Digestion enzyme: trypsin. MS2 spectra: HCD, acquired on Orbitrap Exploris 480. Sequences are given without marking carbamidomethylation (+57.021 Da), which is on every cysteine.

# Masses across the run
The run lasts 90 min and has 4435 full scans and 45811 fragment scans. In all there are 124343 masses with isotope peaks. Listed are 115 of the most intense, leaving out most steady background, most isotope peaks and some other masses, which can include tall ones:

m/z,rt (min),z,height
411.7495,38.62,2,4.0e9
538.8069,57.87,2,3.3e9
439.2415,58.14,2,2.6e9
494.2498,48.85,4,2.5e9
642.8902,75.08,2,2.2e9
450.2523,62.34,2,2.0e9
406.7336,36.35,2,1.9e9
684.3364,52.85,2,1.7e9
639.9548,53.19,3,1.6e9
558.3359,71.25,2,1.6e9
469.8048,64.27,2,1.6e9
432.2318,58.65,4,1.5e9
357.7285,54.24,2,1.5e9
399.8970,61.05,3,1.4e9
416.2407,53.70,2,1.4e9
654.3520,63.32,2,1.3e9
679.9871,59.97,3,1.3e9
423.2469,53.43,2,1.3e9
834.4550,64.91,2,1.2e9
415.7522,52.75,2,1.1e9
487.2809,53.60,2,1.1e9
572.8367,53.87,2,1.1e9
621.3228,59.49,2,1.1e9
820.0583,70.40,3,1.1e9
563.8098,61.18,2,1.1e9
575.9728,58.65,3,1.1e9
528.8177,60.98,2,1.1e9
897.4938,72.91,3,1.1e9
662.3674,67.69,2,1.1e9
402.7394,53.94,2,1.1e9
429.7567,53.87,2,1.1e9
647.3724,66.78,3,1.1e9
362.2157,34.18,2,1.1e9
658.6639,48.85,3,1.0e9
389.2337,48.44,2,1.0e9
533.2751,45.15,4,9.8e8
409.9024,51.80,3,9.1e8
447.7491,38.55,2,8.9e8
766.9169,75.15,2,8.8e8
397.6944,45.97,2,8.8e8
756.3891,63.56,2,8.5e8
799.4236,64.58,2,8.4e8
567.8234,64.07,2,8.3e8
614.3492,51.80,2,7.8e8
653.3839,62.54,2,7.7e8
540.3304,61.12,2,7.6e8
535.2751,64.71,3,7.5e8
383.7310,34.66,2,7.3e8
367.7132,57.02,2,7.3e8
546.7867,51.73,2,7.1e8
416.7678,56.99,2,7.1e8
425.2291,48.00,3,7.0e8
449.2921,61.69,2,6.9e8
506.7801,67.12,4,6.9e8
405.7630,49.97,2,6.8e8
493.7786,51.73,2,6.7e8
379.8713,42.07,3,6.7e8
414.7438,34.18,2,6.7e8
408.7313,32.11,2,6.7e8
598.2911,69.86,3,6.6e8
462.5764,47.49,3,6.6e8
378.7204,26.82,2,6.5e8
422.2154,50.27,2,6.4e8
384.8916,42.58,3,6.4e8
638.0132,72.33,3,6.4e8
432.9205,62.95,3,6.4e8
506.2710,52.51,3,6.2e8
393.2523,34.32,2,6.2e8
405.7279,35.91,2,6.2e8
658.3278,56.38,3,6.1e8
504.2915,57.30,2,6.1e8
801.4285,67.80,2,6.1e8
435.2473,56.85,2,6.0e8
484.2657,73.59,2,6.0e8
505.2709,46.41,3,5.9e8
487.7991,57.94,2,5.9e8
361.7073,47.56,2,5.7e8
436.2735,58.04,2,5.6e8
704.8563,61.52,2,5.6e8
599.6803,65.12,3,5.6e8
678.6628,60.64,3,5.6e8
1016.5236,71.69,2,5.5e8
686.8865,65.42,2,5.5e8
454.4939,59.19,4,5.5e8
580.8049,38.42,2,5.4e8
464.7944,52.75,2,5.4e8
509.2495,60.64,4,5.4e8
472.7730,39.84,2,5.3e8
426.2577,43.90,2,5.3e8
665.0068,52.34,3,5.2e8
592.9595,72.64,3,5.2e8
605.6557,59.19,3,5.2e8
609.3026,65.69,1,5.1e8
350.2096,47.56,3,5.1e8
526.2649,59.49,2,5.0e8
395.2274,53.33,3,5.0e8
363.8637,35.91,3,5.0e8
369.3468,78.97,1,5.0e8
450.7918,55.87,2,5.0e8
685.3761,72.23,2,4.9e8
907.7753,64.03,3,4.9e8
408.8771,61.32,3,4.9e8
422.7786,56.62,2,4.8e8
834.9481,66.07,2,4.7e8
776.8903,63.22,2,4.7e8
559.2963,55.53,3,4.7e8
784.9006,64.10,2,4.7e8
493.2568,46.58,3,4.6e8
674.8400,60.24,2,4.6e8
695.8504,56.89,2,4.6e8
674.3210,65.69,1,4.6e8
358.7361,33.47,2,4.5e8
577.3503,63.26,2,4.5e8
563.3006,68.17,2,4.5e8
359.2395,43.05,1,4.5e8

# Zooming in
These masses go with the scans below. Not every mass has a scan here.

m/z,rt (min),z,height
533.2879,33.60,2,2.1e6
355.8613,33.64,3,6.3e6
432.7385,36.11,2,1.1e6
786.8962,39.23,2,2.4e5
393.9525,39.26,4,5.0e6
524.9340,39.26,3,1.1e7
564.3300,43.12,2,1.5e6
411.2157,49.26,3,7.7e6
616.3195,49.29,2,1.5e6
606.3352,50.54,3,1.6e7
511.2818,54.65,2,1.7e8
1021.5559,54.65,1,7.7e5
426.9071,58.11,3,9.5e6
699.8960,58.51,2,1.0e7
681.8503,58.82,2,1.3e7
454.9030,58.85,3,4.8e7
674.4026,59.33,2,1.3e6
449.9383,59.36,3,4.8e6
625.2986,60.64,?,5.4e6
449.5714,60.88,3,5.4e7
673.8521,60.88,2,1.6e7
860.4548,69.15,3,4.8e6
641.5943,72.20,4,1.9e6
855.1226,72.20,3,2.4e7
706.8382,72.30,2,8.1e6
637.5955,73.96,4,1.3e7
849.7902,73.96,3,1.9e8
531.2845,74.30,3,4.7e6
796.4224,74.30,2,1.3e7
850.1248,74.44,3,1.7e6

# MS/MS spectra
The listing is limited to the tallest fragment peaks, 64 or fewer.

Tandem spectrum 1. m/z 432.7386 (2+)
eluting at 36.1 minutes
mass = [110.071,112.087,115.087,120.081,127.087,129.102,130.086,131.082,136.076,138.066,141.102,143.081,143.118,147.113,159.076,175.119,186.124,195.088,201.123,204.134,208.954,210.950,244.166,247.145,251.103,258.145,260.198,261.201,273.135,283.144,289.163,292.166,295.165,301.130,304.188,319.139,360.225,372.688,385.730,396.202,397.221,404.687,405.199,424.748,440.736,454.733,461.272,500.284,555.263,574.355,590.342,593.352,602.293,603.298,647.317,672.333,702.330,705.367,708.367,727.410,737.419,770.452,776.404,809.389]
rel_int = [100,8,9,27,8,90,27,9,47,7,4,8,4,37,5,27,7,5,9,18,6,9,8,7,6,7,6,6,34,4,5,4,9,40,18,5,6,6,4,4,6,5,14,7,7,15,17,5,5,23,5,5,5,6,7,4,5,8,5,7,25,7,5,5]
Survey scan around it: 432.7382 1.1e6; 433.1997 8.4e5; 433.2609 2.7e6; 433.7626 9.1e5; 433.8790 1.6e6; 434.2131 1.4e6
Peak identities:
y1+ +R 175.119
y2+ +N 289.163
y6+ 727.410
imm(H) 110.071
imm(R-NH3) 112.087
Match: HPLLDNR
Assignment confidence: low
Lower-ranked matches: AADYLRR, very low
More than one peptide fits the precursor and some of the fragments.
Probable co-eluting peptide: KYITGVGK/2 at m/z 433.26, with y1+ 147.113, y2+ 204.134, b2+ 292.166, y4+ 360.225, y5+ 461.272, y6+ 574.355, y7+ 737.419

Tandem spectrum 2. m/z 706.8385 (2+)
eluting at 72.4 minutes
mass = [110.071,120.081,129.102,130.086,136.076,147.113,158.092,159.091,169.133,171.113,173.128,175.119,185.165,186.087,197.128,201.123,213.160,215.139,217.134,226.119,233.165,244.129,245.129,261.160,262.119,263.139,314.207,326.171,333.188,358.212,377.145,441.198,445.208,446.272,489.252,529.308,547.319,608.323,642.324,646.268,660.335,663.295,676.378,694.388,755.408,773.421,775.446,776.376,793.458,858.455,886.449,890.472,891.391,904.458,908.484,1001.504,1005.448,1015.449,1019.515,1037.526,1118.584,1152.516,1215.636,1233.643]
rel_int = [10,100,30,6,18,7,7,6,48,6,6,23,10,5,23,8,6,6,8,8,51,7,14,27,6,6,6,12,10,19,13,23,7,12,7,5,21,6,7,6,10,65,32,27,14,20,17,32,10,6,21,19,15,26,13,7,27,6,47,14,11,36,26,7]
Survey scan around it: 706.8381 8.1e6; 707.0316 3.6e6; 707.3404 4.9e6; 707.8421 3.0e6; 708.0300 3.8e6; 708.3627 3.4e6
Peak identities:
y1+ +R 175.119
y5+ 663.295
y6+ +L 776.376
y8+ +ND 1005.448
y9+ +F 1152.516
b2+ +FL 261.160
y1-NH3+ 158.092
y5-NH3+ 646.268
a2+ 233.165
internal-DLP 326.171
internal-FND 377.145
imm(F) 120.081
Match: FLFNDLPMMER
Assignment confidence: high

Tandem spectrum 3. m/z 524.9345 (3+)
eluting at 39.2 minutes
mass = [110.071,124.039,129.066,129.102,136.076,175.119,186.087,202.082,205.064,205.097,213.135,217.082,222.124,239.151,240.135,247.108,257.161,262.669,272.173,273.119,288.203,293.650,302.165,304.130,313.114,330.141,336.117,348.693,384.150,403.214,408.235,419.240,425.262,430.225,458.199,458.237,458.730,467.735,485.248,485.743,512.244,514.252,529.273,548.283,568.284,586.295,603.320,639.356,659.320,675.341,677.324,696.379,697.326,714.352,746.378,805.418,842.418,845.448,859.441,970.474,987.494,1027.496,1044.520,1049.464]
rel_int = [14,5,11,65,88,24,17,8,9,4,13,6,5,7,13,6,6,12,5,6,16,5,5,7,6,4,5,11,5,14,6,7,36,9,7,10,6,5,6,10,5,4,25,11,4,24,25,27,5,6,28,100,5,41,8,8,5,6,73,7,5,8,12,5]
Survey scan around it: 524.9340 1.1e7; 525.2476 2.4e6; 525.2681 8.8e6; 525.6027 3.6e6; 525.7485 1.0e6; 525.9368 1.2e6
Peak identities:
y1+ +R 175.119
y2+ +I 288.203
y3+ +H 425.262
y3++ 213.135
y4++ +V 262.669
y5+ +D 639.356
y6+ +G 696.379
y6++ 348.693
y7+ +Y 859.441
y7++ 430.225
y8+ +Q 987.494
y9+ +G 1044.520
b2+ +KQ 257.161
b5+ +SGG 458.237
b6+ +A 529.273
b7+ +G 586.295
b7++ 293.650
b8+ +Q 714.352
b11+ +YGD 1049.464
y3-NH3+ 408.235
y7-NH3+ 842.418
y8-NH3+ 970.474
y8-H2O++ 485.248
y8-NH3++ 485.743
y9-NH3+ 1027.496
y9-NH3++ 514.252
b2-H2O+ 239.151
b2-NH3+ 240.135
b6-NH3+ 512.244
b7-H2O+ 568.284
b8-NH3+ 697.326
internal-GA 129.066
internal-GQ 186.087
internal-SGG 202.082
internal-QSG 273.119
internal-QSGG 330.141
internal-YGD 336.117
imm(H) 110.071
imm(Y) 136.076
Match: KQSGGAGQYGDVHIR
Assignment confidence: high

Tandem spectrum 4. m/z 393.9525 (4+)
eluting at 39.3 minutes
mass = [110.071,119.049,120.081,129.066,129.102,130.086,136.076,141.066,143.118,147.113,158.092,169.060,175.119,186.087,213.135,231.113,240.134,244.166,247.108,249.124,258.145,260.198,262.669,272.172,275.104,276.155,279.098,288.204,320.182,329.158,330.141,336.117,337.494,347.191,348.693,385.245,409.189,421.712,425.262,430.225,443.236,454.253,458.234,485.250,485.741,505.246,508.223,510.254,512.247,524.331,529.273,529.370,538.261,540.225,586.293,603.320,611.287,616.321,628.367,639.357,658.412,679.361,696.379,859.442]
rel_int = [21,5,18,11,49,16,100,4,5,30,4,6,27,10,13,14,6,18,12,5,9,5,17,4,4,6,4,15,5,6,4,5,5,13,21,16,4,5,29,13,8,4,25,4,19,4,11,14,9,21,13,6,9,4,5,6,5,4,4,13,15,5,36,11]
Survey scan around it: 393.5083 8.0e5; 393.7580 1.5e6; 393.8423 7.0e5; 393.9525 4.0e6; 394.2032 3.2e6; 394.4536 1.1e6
The same neutral mass as scan 3, at another charge and at about the same time. Shared peaks include that scan's y3+, y3++, y4++, y5+, y6+, y6++, y7+ and y7++.
Peak identities:
y1+ +R 175.119
y2+ +I 288.204
y3+ +H 425.262
y3++ 213.135
y4+ +V 524.331
y4++ 262.669
y5+ +D 639.357
y5++ 320.182
y6+ +G 696.379
y6++ 348.693
y7+ +Y 859.442
y7++ 430.225
b5+ 458.234
b6+ +A 529.273
b7+ +G 586.293
y1-NH3+ 158.092
y7-NH3++ 421.712
y8-H2O++ 485.250
y8-NH3++ 485.741
b2-NH3+ 240.134
b2-H2O++ 120.081
b6-NH3+ 512.247
internal-GA 129.066
internal-GQ 186.087
internal-QSGG 330.141
internal-YGD 336.117
imm(H) 110.071
imm(Y) 136.076
Match: KQSGGAGQYGDVHIR
Assignment confidence: high

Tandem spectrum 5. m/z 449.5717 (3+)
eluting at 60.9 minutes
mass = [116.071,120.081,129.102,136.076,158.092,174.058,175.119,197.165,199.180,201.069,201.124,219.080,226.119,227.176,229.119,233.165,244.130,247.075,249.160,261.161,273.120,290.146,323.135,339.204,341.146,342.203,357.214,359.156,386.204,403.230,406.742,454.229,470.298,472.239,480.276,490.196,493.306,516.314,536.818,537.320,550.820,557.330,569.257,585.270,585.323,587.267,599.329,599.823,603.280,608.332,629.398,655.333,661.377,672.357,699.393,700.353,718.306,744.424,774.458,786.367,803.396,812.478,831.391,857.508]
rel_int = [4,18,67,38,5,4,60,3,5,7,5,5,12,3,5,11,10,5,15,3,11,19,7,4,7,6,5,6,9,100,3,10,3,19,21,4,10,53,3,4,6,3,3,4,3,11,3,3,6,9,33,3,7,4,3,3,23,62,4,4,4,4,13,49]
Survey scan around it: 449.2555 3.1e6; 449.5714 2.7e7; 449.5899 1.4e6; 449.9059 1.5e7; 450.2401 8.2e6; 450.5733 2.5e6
Peak identities:
y1+ +R 175.119
y2+ +D 290.146
y3+ +L 403.230
y4+ +I 516.314
y5+ +L 629.398
y6+ +D 744.424
y7+ +L 857.508
y8++ +K 493.306
y9++ +D 550.820
y10++ +D 608.332
b2+ +MD 247.075
b4+ +DK 490.196
b5+ +L 603.280
b6+ +D 718.306
b7+ +L 831.391
y1-NH3+ 158.092
y2-NH3+ 273.120
y3-NH3+ 386.204
y10-H2O++ 599.329
y10-NH3++ 599.823
b5-H2O+ 585.270
a2+ 219.080
a7+ 803.396
internal-LI-CO 199.180
internal-LD-CO 201.124
internal-LI 227.176
internal-LD 229.119
internal-DK 244.130
internal-LDL 342.203
internal-DKL 357.214
internal-DDK 359.156
internal-KLDL 470.298
internal-DDKL 472.239
Match: MDDKLDLILDR
Assignment confidence: high

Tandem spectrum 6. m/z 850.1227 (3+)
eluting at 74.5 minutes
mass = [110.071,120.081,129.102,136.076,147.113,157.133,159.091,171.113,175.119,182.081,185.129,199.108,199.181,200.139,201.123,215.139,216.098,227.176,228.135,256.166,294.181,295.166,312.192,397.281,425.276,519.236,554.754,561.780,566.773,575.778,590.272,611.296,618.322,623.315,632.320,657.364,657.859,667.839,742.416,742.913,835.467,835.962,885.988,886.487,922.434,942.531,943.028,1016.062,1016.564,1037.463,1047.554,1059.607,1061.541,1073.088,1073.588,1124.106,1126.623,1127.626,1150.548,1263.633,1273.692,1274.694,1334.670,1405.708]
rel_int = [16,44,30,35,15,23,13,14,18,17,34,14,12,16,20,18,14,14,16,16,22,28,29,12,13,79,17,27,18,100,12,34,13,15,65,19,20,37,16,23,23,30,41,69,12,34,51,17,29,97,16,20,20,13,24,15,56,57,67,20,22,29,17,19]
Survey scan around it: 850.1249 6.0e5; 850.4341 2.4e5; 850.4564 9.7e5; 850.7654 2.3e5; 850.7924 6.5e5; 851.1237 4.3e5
Peak identities:
y1+ +R 175.119
y11++ 657.364
y13++ +GL 742.416
y15++ +SV 835.467
y16++ +T 885.988
y17++ +L 942.531
y18++ +F 1016.062
y19++ +N(deam) 1073.588
y20++ +T 1124.106
b2+ +LG 171.113
imm(F) 120.081
imm(Y) 136.076
y13++ M+1 742.913
y15++ M+1 835.962
y16++ M+1 886.487
y17++ M+1 943.028
y18++ M+1 1016.564
Match: LGMTN(deam)FLTSVGLPAVPQMVYRPR
Assignment confidence: low
Lower-ranked matches: LGMTNFLTSVGLPAVPQMVYRPR via the M+1 peak, very low; LGMTNFLTSVGLPAVPQ(deam)MVYRPR, very low

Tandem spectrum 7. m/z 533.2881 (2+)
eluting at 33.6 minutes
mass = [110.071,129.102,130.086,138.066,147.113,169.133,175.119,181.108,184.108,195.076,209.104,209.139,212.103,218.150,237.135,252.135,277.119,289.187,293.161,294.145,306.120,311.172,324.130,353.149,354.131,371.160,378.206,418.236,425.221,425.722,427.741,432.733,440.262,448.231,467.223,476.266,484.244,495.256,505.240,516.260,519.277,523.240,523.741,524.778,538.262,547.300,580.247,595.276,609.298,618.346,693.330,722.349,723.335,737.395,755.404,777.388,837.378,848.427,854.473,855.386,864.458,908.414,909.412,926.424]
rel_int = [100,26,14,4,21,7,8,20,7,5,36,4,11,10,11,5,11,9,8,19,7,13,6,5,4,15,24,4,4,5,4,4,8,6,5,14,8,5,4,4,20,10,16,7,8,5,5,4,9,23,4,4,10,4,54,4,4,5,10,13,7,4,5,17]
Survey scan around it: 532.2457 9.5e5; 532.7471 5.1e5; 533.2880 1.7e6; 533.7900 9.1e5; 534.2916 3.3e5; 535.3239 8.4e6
Peak identities:
y1+ +K 147.113
y2+ +A 218.150
y3+ +A 289.187
y5+ +TE 519.277
y6+ +V 618.346
y7+ +H 755.404
y7++ 378.206
y8+ +V 854.473
y8++ 427.741
y9++ +P 476.266
b2+ +NP 212.103
b3+ +V 311.172
b4+ +H 448.231
b5+ +V 547.300
b7+ +TE 777.388
b8+ +A 848.427
y1-H2O+ 129.102
y1-NH3+ 130.086
y7-H2O+ 737.395
b2-NH3+ 195.076
b3-H2O+ 293.161
b3-NH3+ 294.145
a2+ 184.108
p-NH3++ 524.778
internal-VH-CO 209.139
internal-VH 237.135
internal-HVTE 467.223
imm(H) 110.071
Match: NPVHVTEAAK
Assignment confidence: high

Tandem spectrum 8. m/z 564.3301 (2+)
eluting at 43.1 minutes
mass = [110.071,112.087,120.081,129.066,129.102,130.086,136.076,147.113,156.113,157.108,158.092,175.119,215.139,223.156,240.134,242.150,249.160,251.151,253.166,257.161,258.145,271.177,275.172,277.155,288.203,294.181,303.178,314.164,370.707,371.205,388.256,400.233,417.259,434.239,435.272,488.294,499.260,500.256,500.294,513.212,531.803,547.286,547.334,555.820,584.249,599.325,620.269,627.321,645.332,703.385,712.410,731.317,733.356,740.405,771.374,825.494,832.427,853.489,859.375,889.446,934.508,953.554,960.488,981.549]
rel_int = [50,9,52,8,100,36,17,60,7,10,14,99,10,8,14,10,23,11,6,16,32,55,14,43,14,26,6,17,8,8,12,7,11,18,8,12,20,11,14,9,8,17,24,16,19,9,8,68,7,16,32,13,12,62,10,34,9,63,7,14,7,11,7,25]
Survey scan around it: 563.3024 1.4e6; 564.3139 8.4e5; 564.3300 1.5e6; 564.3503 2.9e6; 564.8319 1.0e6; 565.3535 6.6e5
Peak identities:
y1+ +K 147.113
y2+ +Q 275.172
y3+ +L 388.256
b3+ +RDV 371.205
b4+ +Q 499.260
b5+ +Q 627.321
b5++ 314.164
b6+ +I 740.405
b6++ 370.707
b7+ +L 853.489
b8+ +Q 981.549
y1-H2O+ 129.102
y1-NH3+ 130.086
y2-H2O+ 257.161
y2-NH3+ 258.145
a5+ 599.325
a6+ 712.410
a7+ 825.494
a8+ 953.554
p-NH3++ 555.820
imm(R-NH3) 112.087
Match: RDVQQILQK
Assignment confidence: high

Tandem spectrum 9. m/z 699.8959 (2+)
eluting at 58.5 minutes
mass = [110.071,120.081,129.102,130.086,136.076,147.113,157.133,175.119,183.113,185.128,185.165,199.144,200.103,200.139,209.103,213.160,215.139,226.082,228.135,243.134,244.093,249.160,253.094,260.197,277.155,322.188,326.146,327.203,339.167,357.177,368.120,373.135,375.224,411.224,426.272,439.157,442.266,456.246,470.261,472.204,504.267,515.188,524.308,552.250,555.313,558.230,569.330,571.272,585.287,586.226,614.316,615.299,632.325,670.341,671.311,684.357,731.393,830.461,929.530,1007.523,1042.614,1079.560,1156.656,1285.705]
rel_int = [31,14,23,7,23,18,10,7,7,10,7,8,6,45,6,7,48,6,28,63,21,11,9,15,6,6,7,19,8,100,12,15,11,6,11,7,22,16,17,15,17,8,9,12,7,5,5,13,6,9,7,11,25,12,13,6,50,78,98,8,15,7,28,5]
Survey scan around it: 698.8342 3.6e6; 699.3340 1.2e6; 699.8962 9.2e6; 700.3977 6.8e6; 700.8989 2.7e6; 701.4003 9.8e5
Peak identities:
y1+ +K 147.113
y2+ +I 260.197
y3+ +D 375.224
y4+ +E 504.267
y5+ +Q 632.325
y6+ +V 731.393
y7+ +V 830.461
y8+ +V 929.530
y9+ +I 1042.614
y10+ +N 1156.656
y11+ +E 1285.705
b2+ +IE 243.134
b3+ +N 357.177
b4+ +I 470.261
b5+ +V 569.330
y1-H2O+ 129.102
y1-NH3+ 130.086
y5-H2O+ 614.316
y5-NH3+ 615.299
b3-H2O+ 339.167
a2+ 215.139
a4+ 442.266
internal-IV-CO 185.165
internal-VV 199.144
internal-NI-CO 200.139
internal-IV 213.160
internal-EN-H2O 226.082
internal-NI 228.135
internal-EN 244.093
internal-NIV 327.203
internal-QED 373.135
internal-NIVV 426.272
internal-ENIV 456.246
internal-VQED 472.204
Match: IENIVVVQEDIK
Assignment confidence: high

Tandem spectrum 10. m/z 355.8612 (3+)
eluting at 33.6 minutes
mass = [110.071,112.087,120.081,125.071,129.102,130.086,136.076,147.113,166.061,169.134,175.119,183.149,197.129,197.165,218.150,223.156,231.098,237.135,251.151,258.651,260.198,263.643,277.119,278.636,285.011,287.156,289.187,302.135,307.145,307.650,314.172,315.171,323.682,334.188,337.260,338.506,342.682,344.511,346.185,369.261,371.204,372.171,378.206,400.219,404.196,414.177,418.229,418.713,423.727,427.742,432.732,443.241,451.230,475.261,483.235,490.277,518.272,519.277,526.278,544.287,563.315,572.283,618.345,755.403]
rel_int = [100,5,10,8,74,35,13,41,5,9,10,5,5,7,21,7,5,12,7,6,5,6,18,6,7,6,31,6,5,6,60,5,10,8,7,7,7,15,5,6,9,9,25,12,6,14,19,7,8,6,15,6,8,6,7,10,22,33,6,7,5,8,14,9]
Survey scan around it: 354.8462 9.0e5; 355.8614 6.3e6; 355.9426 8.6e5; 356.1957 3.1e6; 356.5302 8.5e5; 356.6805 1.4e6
The same neutral mass as scan 7, at another charge and at about the same time. Shared peaks include that scan's y1+, y2+, y3+, y5+, y6+, y7+, y7++ and y8++.
Peak identities:
y1+ +K 147.113
y2+ +A 218.150
y3+ +A 289.187
y4+ +E 418.229
y5+ +T 519.277
y6+ +V 618.345
y7+ +H 755.403
y7++ 378.206
y8++ +V 427.742
y1-H2O+ 129.102
y1-NH3+ 130.086
y4-H2O+ 400.219
b9-H2O++ 451.230
internal-PV-CO 169.134
internal-PV 197.129
internal-TE 231.098
internal-VH 237.135
internal-TEA 302.135
internal-PVH 334.188
imm(H) 110.071
Match: NPVHVTEAAK
Assignment confidence: high

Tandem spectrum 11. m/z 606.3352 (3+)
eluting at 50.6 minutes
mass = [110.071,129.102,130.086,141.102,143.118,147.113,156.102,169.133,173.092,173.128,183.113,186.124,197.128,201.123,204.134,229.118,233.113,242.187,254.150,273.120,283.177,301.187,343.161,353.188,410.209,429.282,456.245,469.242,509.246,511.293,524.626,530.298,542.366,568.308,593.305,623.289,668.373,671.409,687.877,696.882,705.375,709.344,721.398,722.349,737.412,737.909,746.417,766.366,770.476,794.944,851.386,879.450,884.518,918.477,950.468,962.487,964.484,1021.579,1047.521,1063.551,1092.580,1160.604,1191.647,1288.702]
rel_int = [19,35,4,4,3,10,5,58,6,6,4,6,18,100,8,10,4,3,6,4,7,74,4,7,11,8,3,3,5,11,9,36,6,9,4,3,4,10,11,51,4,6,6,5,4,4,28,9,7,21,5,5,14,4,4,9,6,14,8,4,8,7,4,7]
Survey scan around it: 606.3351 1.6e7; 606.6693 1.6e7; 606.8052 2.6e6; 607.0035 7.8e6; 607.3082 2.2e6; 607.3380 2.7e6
Peak identities:
y1+ +K 147.113
y2+ +G 204.134
y3+ +P 301.187
y4+ +K 429.282
y5+ +L 542.366
y6+ +E 671.409
y7+ +V 770.476
y8+ +N 884.518
y9+ +H 1021.579
y9++ 511.293
y12++ +TNV 668.373
y13++ +G 696.882
y14++ +V 746.417
y15++ +P 794.944
y15+++ 530.298
b2+ +DI 229.118
b10+ 1047.521
y1-H2O+ 129.102
y1-NH3+ 130.086
y2-H2O+ 186.124
y3-H2O+ 283.177
y13-H2O++ 687.877
y14-H2O++ 737.412
y14-NH3++ 737.909
a2+ 201.123
internal-PV-CO 169.133
internal-PV 197.128
internal-LK 242.187
internal-PVG 254.150
internal-GTN 273.120
internal-NVE 343.161
internal-NVEL 456.245
internal-PVGTN 469.242
internal-PVGTNV 568.308
imm(H) 110.071
Match: DIPVGTNVHNVELKPGK
Assignment confidence: high

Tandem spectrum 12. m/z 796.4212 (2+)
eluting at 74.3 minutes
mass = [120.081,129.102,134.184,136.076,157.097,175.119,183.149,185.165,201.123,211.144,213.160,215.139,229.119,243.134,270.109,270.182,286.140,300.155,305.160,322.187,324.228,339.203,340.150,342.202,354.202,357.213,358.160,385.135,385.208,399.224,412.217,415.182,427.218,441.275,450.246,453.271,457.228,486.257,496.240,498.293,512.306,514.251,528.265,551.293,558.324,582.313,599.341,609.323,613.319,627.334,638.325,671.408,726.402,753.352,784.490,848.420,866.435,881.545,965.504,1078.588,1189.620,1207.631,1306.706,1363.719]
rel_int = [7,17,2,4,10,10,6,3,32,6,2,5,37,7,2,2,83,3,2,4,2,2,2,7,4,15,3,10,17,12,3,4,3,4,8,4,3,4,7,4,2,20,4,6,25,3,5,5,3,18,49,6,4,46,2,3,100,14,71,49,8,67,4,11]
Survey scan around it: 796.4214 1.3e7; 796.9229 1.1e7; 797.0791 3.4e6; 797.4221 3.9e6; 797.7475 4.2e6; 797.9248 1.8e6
Peak identities:
y1+ +R 175.119
y2+ +F 322.187
y4+ +GA 450.246
y5+ +T 551.293
y6+ +S 638.325
y7+ +D 753.352
y8+ +I 866.435
y9+ +V 965.504
y10+ +L 1078.588
y11+ +E 1207.631
y12+ +V 1306.706
y13+ +G 1363.719
b2+ +DL 229.119
b3+ +G 286.140
b4+ +V 385.208
b5+ +E 514.251
b6+ +L 627.334
b7+ +V 726.402
y2-NH3+ 305.160
y8-H2O+ 848.420
y11-H2O+ 1189.620
b5-H2O+ 496.240
b6-H2O+ 609.323
a2+ 201.123
a4+ 357.213
a5+ 486.257
a6+ 599.341
internal-GV-CO 129.102
internal-GV 157.097
internal-LV-CO 185.165
internal-LV 213.160
internal-LGV 270.182
internal-VEL 342.202
internal-LGVE 399.224
imm(F) 120.081
Match: DLGVELVIDSTGAFR
Assignment confidence: high
Probable co-eluting peptide: ELLSEYEFPGDDIPIIPGSGLK/3 at m/z 797.08, with b2+ 243.134, y6+ 558.324, y7+ 671.408, y8+ 784.490, y9+ 881.545

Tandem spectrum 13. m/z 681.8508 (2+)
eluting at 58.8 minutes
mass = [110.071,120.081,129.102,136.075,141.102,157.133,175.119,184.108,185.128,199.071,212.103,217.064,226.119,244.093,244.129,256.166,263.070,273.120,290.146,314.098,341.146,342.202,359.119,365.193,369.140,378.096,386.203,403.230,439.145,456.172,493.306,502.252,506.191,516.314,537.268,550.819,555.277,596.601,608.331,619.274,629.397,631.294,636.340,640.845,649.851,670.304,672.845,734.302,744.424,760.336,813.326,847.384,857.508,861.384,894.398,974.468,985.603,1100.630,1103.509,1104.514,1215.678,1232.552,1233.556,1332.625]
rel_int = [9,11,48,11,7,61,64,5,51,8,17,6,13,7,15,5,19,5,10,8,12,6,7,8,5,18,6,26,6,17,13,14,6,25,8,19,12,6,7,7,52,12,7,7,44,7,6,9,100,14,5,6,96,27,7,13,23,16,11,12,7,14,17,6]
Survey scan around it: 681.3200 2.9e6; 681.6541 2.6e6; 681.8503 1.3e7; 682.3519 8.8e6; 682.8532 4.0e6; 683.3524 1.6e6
Relative to scan 5, this peptide measures about 15.99 Da heavier. The peaks in common include scan 5's y3+, y4+, y5+, y6+, y7+, y8++, y9++ and y10++. Shifted by that mass: that scan's b2+ to 263.070, b4+ to 506.191, b5+ to 619.274, b6+ to 734.302, b7+ to 847.384.
Peak identities:
y1+ +R 175.119
y2+ +D 290.146
y3+ +L 403.230
y4+ +I 516.314
y5+ +L 629.397
y6+ +D 744.424
y7+ +L 857.508
y8+ +K 985.603
y8++ 493.306
y9+ +D 1100.630
y9++ 550.819
y10++ +D 608.331
b2+ +M(ox)D 263.070
b3+ +D 378.096
b4+ +K 506.191
b5+ +L 619.274
b6+ +D 734.302
b7+ +L 847.384
y2-NH3+ 273.120
y3-NH3+ 386.203
b2-CH4SO+ 199.071
b3-CH4SO+ 314.098
b5-CH4SO+ 555.277
b6-CH4SO+ 670.304
p-CH4SO++ 649.851
p-H2O++ 672.845
internal-DK 244.129
internal-LDL 342.202
Match: M(ox)DDKLDLILDR
Assignment confidence: high

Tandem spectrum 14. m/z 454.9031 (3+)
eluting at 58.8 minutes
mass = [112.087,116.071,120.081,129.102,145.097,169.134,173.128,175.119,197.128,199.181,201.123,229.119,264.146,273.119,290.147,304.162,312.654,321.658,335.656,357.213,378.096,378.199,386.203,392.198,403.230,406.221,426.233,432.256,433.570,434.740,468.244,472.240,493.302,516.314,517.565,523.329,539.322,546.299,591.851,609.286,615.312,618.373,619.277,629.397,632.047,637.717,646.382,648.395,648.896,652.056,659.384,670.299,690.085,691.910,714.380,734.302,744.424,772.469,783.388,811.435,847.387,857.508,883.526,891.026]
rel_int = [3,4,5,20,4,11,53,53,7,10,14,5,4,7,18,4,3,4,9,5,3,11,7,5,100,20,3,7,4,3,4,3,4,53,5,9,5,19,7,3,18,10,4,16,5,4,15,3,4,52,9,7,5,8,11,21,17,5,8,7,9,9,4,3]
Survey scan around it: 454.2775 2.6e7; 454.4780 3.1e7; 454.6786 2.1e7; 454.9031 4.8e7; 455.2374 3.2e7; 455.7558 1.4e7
Same neutral mass as scan 13, in a different charge state and at about the same time. Recurring here: scan 13's y1+, y2+, y3+, y4+, y5+, y6+, y7+ and y8++.
Peak identities:
y1+ +R 175.119
y2+ +D 290.147
y3+ +L 403.230
y4+ +I 516.314
y5+ +L 629.397
y6+ +D 744.424
y7+ +L 857.508
y8++ +K 493.302
b3+ +M(ox)DD 378.096
b5+ +KL 619.277
b6+ +D 734.302
b7+ +L 847.387
y2-NH3+ 273.119
y3-NH3+ 386.203
b6-CH4SO+ 670.299
b7-CH4SO+ 783.388
p-CH4SO+++ 433.570
internal-LD-CO 201.123
internal-LD 229.119
internal-DKL 357.213
internal-DDKL 472.240
imm(R-NH3) 112.087
Match: M(ox)DDKLDLILDR
Assignment confidence: high
Probable co-eluting peptide: VPVFSFSK/2 at m/z 455.76, with b2+ 197.128, y4+ 468.244, y5+ 615.312, y6+ 714.380, y7+ 811.435

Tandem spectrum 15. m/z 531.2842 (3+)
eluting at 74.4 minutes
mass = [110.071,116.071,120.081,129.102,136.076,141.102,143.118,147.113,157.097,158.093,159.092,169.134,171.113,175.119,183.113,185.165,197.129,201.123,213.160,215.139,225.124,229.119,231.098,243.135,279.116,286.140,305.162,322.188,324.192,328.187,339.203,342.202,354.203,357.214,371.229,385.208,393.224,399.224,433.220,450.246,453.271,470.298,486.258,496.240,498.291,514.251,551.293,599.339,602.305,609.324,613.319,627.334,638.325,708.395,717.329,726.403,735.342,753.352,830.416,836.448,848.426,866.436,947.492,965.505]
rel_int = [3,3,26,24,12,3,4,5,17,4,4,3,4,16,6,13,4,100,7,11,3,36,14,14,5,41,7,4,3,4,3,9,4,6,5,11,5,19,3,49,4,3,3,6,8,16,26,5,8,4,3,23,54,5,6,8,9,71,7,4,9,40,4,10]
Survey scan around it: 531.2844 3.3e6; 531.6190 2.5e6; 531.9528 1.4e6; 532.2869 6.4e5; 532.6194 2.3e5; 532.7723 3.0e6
The same neutral mass as scan 12, in a different charge state and at about the same time. The peaks in common include scan 12's y1+, y2+, y4+, y5+, y6+, y7+, y8+ and y9+.
Peak identities:
y1+ +R 175.119
y2+ +F 322.188
y3+ +A 393.224
y4+ +G 450.246
y5+ +T 551.293
y6+ +S 638.325
y7+ +D 753.352
y8+ +I 866.436
y9+ +V 965.505
b2+ +DL 229.119
b3+ +G 286.140
b4+ +V 385.208
b5+ +E 514.251
b6+ +L 627.334
b7+ +V 726.403
y1-NH3+ 158.093
y2-NH3+ 305.162
y4-NH3+ 433.220
y7-H2O+ 735.342
y8-H2O+ 848.426
y9-H2O+ 947.492
b5-H2O+ 496.240
b6-H2O+ 609.324
b7-H2O+ 708.395
a2+ 201.123
a4+ 357.214
a5+ 486.258
a6+ 599.339
internal-GV-CO 129.102
internal-LG-CO 143.118
internal-GV 157.097
internal-LG 171.113
internal-LV-CO 185.165
internal-LV 213.160
internal-EL-CO 215.139
internal-EL-H2O 225.124
internal-EL 243.135
internal-VEL-H2O 324.192
internal-VID 328.187
internal-VEL 342.202
internal-LGVE 399.224
imm(F) 120.081
Match: DLGVELVIDSTGAFR
Assignment confidence: high

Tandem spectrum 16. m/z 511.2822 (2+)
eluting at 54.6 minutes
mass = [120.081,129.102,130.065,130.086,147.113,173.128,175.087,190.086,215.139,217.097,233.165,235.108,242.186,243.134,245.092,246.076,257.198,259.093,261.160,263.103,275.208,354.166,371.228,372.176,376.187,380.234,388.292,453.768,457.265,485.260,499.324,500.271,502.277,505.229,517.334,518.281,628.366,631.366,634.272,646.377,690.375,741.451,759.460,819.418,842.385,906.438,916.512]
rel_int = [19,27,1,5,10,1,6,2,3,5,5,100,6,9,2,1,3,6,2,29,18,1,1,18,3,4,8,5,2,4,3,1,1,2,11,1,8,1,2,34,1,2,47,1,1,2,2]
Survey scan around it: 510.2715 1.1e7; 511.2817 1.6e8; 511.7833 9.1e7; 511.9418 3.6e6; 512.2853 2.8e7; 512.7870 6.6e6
Peak identities:
y1+ +K 147.113
y2+ +K 275.208
y3+ +I 388.292
y4+ +E 517.334
y5+ +E 646.377
y6+ +L 759.460
y6++ 380.234
y7++ +F 453.768
b2+ +DF 263.103
b3+ +L 376.187
b4+ +E 505.229
b5+ +E 634.272
y1-H2O+ 129.102
y1-NH3+ 130.086
y2-H2O+ 257.198
y4-H2O+ 499.324
y5-H2O+ 628.366
y6-H2O+ 741.451
y6-H2O++ 371.228
b2-H2O+ 245.092
a2+ 235.108
p-H2O++ 502.277
internal-LE-CO 215.139
internal-FL-CO 233.165
internal-IK 242.186
internal-LE 243.134
internal-EE 259.093
internal-FL 261.160
internal-LEE-H2O 354.166
internal-LEE 372.176
internal-LEEI 485.260
internal-EEIK 500.271
imm(F) 120.081
Match: DFLEEIKK
Assignment confidence: high

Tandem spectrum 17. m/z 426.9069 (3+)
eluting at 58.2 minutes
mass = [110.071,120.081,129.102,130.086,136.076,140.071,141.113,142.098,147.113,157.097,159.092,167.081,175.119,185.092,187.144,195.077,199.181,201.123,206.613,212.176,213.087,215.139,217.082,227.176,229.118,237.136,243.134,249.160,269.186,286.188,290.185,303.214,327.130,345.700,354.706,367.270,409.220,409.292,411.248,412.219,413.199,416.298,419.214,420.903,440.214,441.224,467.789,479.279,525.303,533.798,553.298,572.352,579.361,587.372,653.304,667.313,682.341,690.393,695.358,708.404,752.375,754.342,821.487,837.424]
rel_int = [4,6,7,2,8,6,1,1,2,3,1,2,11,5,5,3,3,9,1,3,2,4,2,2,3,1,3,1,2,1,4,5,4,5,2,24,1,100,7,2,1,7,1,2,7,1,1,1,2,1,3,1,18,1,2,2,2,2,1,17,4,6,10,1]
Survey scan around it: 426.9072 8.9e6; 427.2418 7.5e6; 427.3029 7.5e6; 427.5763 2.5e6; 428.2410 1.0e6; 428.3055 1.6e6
Peak identities:
y1+ +R 175.119
y2+ +K 303.214
y3+ +I 416.298
y4+ +Y 579.361
y4++ 290.185
y5+ +E 708.404
y5++ 354.706
y6+ +L 821.487
y6++ 411.248
y7++ +I 467.789
y8++ +D 525.303
y2-NH3+ 286.188
y5-H2O+ 690.393
y5-H2O++ 345.700
b2-NH3+ 213.087
b3-H2O+ 327.130
b4-H2O+ 440.214
b5-H2O+ 553.298
b6-H2O+ 682.341
p-H2O+++ 420.903
imm(Y) 136.076
Match: QTDILEYIKR
Assignment confidence: high

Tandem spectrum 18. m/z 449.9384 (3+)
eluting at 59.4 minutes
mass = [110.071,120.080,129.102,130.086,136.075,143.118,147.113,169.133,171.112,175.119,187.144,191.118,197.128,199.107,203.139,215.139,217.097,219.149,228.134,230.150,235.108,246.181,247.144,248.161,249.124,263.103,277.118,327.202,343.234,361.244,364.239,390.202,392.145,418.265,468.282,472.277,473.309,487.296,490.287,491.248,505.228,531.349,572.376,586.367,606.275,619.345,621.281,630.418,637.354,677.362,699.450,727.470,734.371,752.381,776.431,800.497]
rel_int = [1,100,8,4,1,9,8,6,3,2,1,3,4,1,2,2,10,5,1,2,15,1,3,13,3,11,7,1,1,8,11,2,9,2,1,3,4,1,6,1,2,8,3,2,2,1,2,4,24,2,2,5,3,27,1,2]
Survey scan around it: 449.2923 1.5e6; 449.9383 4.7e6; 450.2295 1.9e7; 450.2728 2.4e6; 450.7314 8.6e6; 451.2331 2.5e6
Peak identities:
y1+ +K 147.113
y2+ +V 246.181
y5+ +GGL 473.309
y6+ +V 572.376
b7+ 677.362
b8+ +V 776.431
y1-H2O+ 129.102
y1-NH3+ 130.086
internal-GGL 228.134
internal-AVVG 327.202
imm(F) 120.080
Match: GSFKVSAVVGGLVK
Assignment confidence: fairly high
Probable co-eluting peptide: FDFELTK/2 at m/z 450.23, with y2+ 248.161, b2+ 263.103, y3+ 361.244, y4+ 490.287, y5+ 637.354, y6+ 752.381

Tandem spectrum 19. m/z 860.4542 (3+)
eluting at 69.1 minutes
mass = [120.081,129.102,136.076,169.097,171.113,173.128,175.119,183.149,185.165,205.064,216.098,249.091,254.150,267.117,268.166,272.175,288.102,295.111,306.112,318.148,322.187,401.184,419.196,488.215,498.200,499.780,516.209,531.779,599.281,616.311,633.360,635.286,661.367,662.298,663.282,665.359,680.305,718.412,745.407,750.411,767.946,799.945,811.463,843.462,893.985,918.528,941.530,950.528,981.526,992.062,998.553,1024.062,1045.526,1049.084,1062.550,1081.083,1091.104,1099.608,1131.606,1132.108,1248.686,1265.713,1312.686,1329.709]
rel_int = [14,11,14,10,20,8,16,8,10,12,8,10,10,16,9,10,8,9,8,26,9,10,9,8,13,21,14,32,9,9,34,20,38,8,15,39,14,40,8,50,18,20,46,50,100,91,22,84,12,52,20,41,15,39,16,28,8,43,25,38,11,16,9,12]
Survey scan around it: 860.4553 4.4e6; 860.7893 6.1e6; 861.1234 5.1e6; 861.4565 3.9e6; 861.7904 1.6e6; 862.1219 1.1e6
Peak identities:
y1+ +R 175.119
y2+ +P 272.175
y8+ 1062.550
y8++ 531.779
y11+ +PAV 1329.709
y11++ 665.359
y13++ +GL 750.411
y14++ +V 799.945
y15++ +S 843.462
y16++ +T 893.985
y17++ +L 950.528
y18++ +F 1024.062
y19++ +N 1081.083
y20++ +T 1131.606
b2+ +LG 171.113
b3+ +M(ox) 318.148
b4+ +T 419.196
b6+ +NF 680.305
y8-CH4SO+ 998.553
y8-NH3+ 1045.526
y8-CH4SO++ 499.780
y11-CH4SO+ 1265.713
y11-NH3+ 1312.686
y11-CH4SO++ 633.360
y13-CH4SO++ 718.412
y14-CH4SO++ 767.946
y15-CH4SO++ 811.463
y17-CH4SO++ 918.528
y17-H2O++ 941.530
y18-CH4SO++ 992.062
y19-CH4SO++ 1049.084
y20-CH4SO++ 1099.608
b3-CH4SO+ 254.150
b4-H2O+ 401.184
b5-NH3+ 516.209
b6-CH4SO+ 616.311
b6-H2O+ 662.298
b6-NH3+ 663.282
internal-PA 169.097
internal-GM(ox) 205.064
internal-TN 216.098
internal-M(ox)T 249.091
internal-GLP 268.166
internal-GM(ox)T-H2O 288.102
internal-GM(ox)T 306.112
internal-PQM(ox)VY 635.286
imm(F) 120.081
imm(Y) 136.076
y20++ M+1 1132.108
Match: LGM(ox)TNFLTSVGLPAVPQM(ox)VYRPR
Assignment confidence: high

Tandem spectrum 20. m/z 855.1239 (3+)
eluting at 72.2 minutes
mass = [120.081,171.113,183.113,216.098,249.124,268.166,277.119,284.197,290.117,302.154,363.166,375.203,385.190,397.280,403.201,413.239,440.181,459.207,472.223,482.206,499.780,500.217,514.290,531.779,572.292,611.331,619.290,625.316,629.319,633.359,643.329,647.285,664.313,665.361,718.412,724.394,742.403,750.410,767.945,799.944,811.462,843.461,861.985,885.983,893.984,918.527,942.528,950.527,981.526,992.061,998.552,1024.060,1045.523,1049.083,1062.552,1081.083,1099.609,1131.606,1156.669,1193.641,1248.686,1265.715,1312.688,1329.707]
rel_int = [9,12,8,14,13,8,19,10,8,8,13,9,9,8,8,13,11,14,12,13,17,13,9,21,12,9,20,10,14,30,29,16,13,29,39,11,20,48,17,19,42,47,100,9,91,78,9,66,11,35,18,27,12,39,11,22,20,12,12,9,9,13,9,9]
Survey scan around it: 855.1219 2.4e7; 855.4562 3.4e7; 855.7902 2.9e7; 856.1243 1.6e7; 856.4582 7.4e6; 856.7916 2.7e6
Compared with scan 19, the neutral mass is about 15.99 Da lighter. Recurring here: that scan's y13++, y14++, y15++, y16++, y17++, y18++, y19++ and y20++. Shifted by that mass: that scan's b3+ to 302.154, b4+ to 403.201, b6+ to 664.313.
Peak identities:
y8+ 1062.552
y8++ 531.779
y11+ +PAV 1329.707
y11++ 665.361
y13++ +GL 750.410
y14++ +V 799.944
y15++ +S 843.461
y16++ +T 893.984
y17++ +L 950.527
y18++ +F 1024.060
y19++ +N 1081.083
y20++ +T 1131.606
b2+ +LG 171.113
b3+ +M 302.154
b4+ +T 403.201
b6+ +NF 664.313
y8-CH4SO+ 998.552
y8-NH3+ 1045.523
y8-CH4SO++ 499.780
y11-CH4SO+ 1265.715
y11-NH3+ 1312.688
y11-CH4SO++ 633.359
y13-CH4SO++ 718.412
y14-CH4SO++ 767.945
y15-CH4SO++ 811.462
y16-CH4SO++ 861.985
y17-CH4SO++ 918.527
y18-CH4SO++ 992.061
y19-CH4SO++ 1049.083
y20-CH4SO++ 1099.609
b4-H2O+ 385.190
b5-NH3+ 500.217
b6-NH3+ 647.285
a4+ 375.203
internal-GLP 268.166
internal-GMT 290.117
internal-TNF 363.166
internal-VPQM(ox) 472.223
imm(F) 120.081
Match: LGMTNFLTSVGLPAVPQM(ox)VYRPR
Assignment confidence: high

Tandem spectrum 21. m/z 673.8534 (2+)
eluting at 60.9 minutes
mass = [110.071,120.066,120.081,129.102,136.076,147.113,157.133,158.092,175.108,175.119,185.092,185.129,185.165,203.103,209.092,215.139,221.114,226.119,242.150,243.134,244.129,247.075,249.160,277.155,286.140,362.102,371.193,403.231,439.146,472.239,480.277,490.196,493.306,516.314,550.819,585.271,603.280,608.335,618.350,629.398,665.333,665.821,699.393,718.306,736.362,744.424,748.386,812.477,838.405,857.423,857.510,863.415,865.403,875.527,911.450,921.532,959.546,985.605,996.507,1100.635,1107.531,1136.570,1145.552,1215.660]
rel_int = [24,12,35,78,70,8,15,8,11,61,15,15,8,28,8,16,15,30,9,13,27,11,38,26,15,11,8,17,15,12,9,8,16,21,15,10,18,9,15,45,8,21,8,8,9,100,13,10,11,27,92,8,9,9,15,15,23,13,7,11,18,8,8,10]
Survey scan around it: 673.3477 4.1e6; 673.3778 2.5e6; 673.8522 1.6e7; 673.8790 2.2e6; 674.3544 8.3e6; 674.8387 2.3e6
Same neutral mass as scan 5, at another charge and at about the same time. The peaks in common include that scan's y3+, y4+, y5+, y6+, y7+, y8++, y9++ and y10++.
Peak identities:
y1+ +R 175.119
y3+ +LD 403.231
y4+ +I 516.314
y5+ +L 629.398
y6+ +D 744.424
y7+ +L 857.510
y8+ +K 985.605
y8++ 493.306
y9+ +D 1100.635
y9++ 550.819
y10+ +D 1215.660
y10++ 608.335
b2+ +MD 247.075
b3+ +D 362.102
b4+ +K 490.196
b5+ +L 603.280
b6+ +D 718.306
y1-NH3+ 158.092
b5-H2O+ 585.271
internal-DDKL 472.239
Match: MDDKLDLILDR
Assignment confidence: high
Probable co-eluting peptide: LQEIEGLEFDR/2 at m/z 674.84, with b2+ 242.150, b3+ 371.193, y6+ 736.362, y7+ 865.403, y9+ 1107.531

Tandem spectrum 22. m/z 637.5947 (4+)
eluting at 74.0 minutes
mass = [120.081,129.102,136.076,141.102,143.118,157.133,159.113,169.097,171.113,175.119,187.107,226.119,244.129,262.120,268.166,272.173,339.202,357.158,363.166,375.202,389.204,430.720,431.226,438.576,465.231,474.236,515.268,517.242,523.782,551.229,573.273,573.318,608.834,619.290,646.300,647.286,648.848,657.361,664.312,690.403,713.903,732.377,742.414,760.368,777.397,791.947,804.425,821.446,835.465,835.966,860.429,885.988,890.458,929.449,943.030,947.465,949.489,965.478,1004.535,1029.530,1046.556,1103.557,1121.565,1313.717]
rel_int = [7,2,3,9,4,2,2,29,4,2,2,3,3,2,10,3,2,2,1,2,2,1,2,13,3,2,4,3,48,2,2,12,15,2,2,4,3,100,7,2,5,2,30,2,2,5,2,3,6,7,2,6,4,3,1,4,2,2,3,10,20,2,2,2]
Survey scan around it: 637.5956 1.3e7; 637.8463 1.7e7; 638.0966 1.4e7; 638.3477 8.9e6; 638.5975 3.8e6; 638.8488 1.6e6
Compared with scan 20, the neutral mass is about 16.00 Da lighter. Recurring here: scan 20's b2+ and b6+. Shifted by that mass, divided by the ion's charge: that scan's y8+ to 1046.556, y8++ to 523.782, y11+ to 1313.717, y11++ to 657.361, y13++ to 742.414.
Peak identities:
y1+ +R 175.119
y2+ +P 272.173
y5+ +VYR 690.403
y6+ +M 821.446
y8+ +PQ 1046.556
y8++ 523.782
y9++ +V 573.318
y10++ +A 608.834
y11+ +P 1313.717
y11++ 657.361
y11+++ 438.576
y12++ +L 713.903
y13++ +G 742.414
y14++ +V 791.947
y15++ +S 835.465
y16++ +T 885.988
b2+ +LG 171.113
b5+ +MTN 517.242
b6+ +F 664.312
b7+ +L 777.397
b9+ +TS 965.478
b11+ +VG 1121.565
y6-NH3+ 804.425
y8-NH3+ 1029.530
y8-NH3++ 515.268
y11-NH3++ 648.848
b6-H2O+ 646.300
b6-NH3+ 647.286
b7-NH3+ 760.368
b8-H2O+ 860.429
b9-H2O+ 947.465
b11-H2O+ 1103.557
a2+ 143.118
internal-PA-CO 141.102
internal-SV-CO 159.113
internal-PA 169.097
internal-SV 187.107
internal-PQ 226.119
internal-SVG 244.129
internal-NF 262.120
internal-GLP 268.166
internal-GLPA 339.202
internal-PQM 357.158
internal-TNF 363.166
internal-NFL 375.202
internal-PQMVY 619.290
imm(F) 120.081
imm(Y) 136.076
y15++ M+1 835.966
Match: LGMTNFLTSVGLPAVPQMVYRPR
Assignment confidence: high

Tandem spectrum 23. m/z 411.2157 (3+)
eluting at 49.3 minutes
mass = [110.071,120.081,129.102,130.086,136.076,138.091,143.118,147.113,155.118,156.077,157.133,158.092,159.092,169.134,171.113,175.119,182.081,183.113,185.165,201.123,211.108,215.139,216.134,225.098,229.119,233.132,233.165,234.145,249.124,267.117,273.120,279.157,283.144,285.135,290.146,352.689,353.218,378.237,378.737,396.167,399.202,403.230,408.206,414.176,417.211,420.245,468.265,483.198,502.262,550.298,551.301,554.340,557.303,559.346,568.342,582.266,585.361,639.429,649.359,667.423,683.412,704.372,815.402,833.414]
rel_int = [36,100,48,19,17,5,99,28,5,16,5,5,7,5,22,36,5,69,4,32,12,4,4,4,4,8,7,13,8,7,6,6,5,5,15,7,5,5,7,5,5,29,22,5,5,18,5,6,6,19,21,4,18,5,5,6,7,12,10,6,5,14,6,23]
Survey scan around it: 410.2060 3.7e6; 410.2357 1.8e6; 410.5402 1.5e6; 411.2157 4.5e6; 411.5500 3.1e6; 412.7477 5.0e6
Peak identities:
y1+ +K 147.113
y2+ +S 234.145
y4+ +SV 420.245
y5+ +H 557.303
y5++ 279.157
y6+ +F 704.372
y6++ 352.689
y7+ +E 833.414
y7++ 417.211
y9++ +GI 502.262
b2+ +EV 229.119
y1-H2O+ 129.102
y1-NH3+ 130.086
y2-H2O+ 216.134
y7-H2O+ 815.402
y7-H2O++ 408.206
b2-H2O+ 211.108
a2+ 201.123
internal-EFH-H2O 396.167
internal-EFH 414.176
imm(H) 110.071
imm(F) 120.081
Match: EVGIEFHSVSK
Assignment confidence: high

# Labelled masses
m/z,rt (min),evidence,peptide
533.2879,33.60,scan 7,NPVHVTEAAK
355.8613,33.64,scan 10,NPVHVTEAAK
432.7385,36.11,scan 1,HPLLDNR (uncertain)
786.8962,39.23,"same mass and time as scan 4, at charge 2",KQSGGAGQYGDVHIR
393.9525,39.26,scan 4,KQSGGAGQYGDVHIR
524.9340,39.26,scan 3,KQSGGAGQYGDVHIR
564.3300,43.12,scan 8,RDVQQILQK
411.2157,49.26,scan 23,EVGIEFHSVSK
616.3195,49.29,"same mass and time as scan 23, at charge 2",EVGIEFHSVSK
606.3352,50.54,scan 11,DIPVGTNVHNVELKPGK
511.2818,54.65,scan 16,DFLEEIKK
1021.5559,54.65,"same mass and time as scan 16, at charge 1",DFLEEIKK
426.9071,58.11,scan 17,QTDILEYIKR
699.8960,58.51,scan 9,IENIVVVQEDIK
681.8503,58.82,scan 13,M(ox)DDKLDLILDR
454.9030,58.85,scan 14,M(ox)DDKLDLILDR
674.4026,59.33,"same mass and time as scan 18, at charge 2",GSFKVSAVVGGLVK
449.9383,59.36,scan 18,GSFKVSAVVGGLVK
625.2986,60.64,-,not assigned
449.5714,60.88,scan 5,MDDKLDLILDR
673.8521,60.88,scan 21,MDDKLDLILDR
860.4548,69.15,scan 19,LGM(ox)TNFLTSVGLPAVPQM(ox)VYRPR
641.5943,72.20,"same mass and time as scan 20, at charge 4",LGMTNFLTSVGLPAVPQM(ox)VYRPR
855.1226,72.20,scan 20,LGMTNFLTSVGLPAVPQM(ox)VYRPR
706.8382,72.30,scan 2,FLFNDLPMMER
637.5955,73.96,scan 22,LGMTNFLTSVGLPAVPQMVYRPR
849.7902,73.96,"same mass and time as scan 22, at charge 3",LGMTNFLTSVGLPAVPQMVYRPR
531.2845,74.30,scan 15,DLGVELVIDSTGAFR
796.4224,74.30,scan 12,DLGVELVIDSTGAFR
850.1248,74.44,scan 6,LGMTN(deam)FLTSVGLPAVPQMVYRPR (uncertain)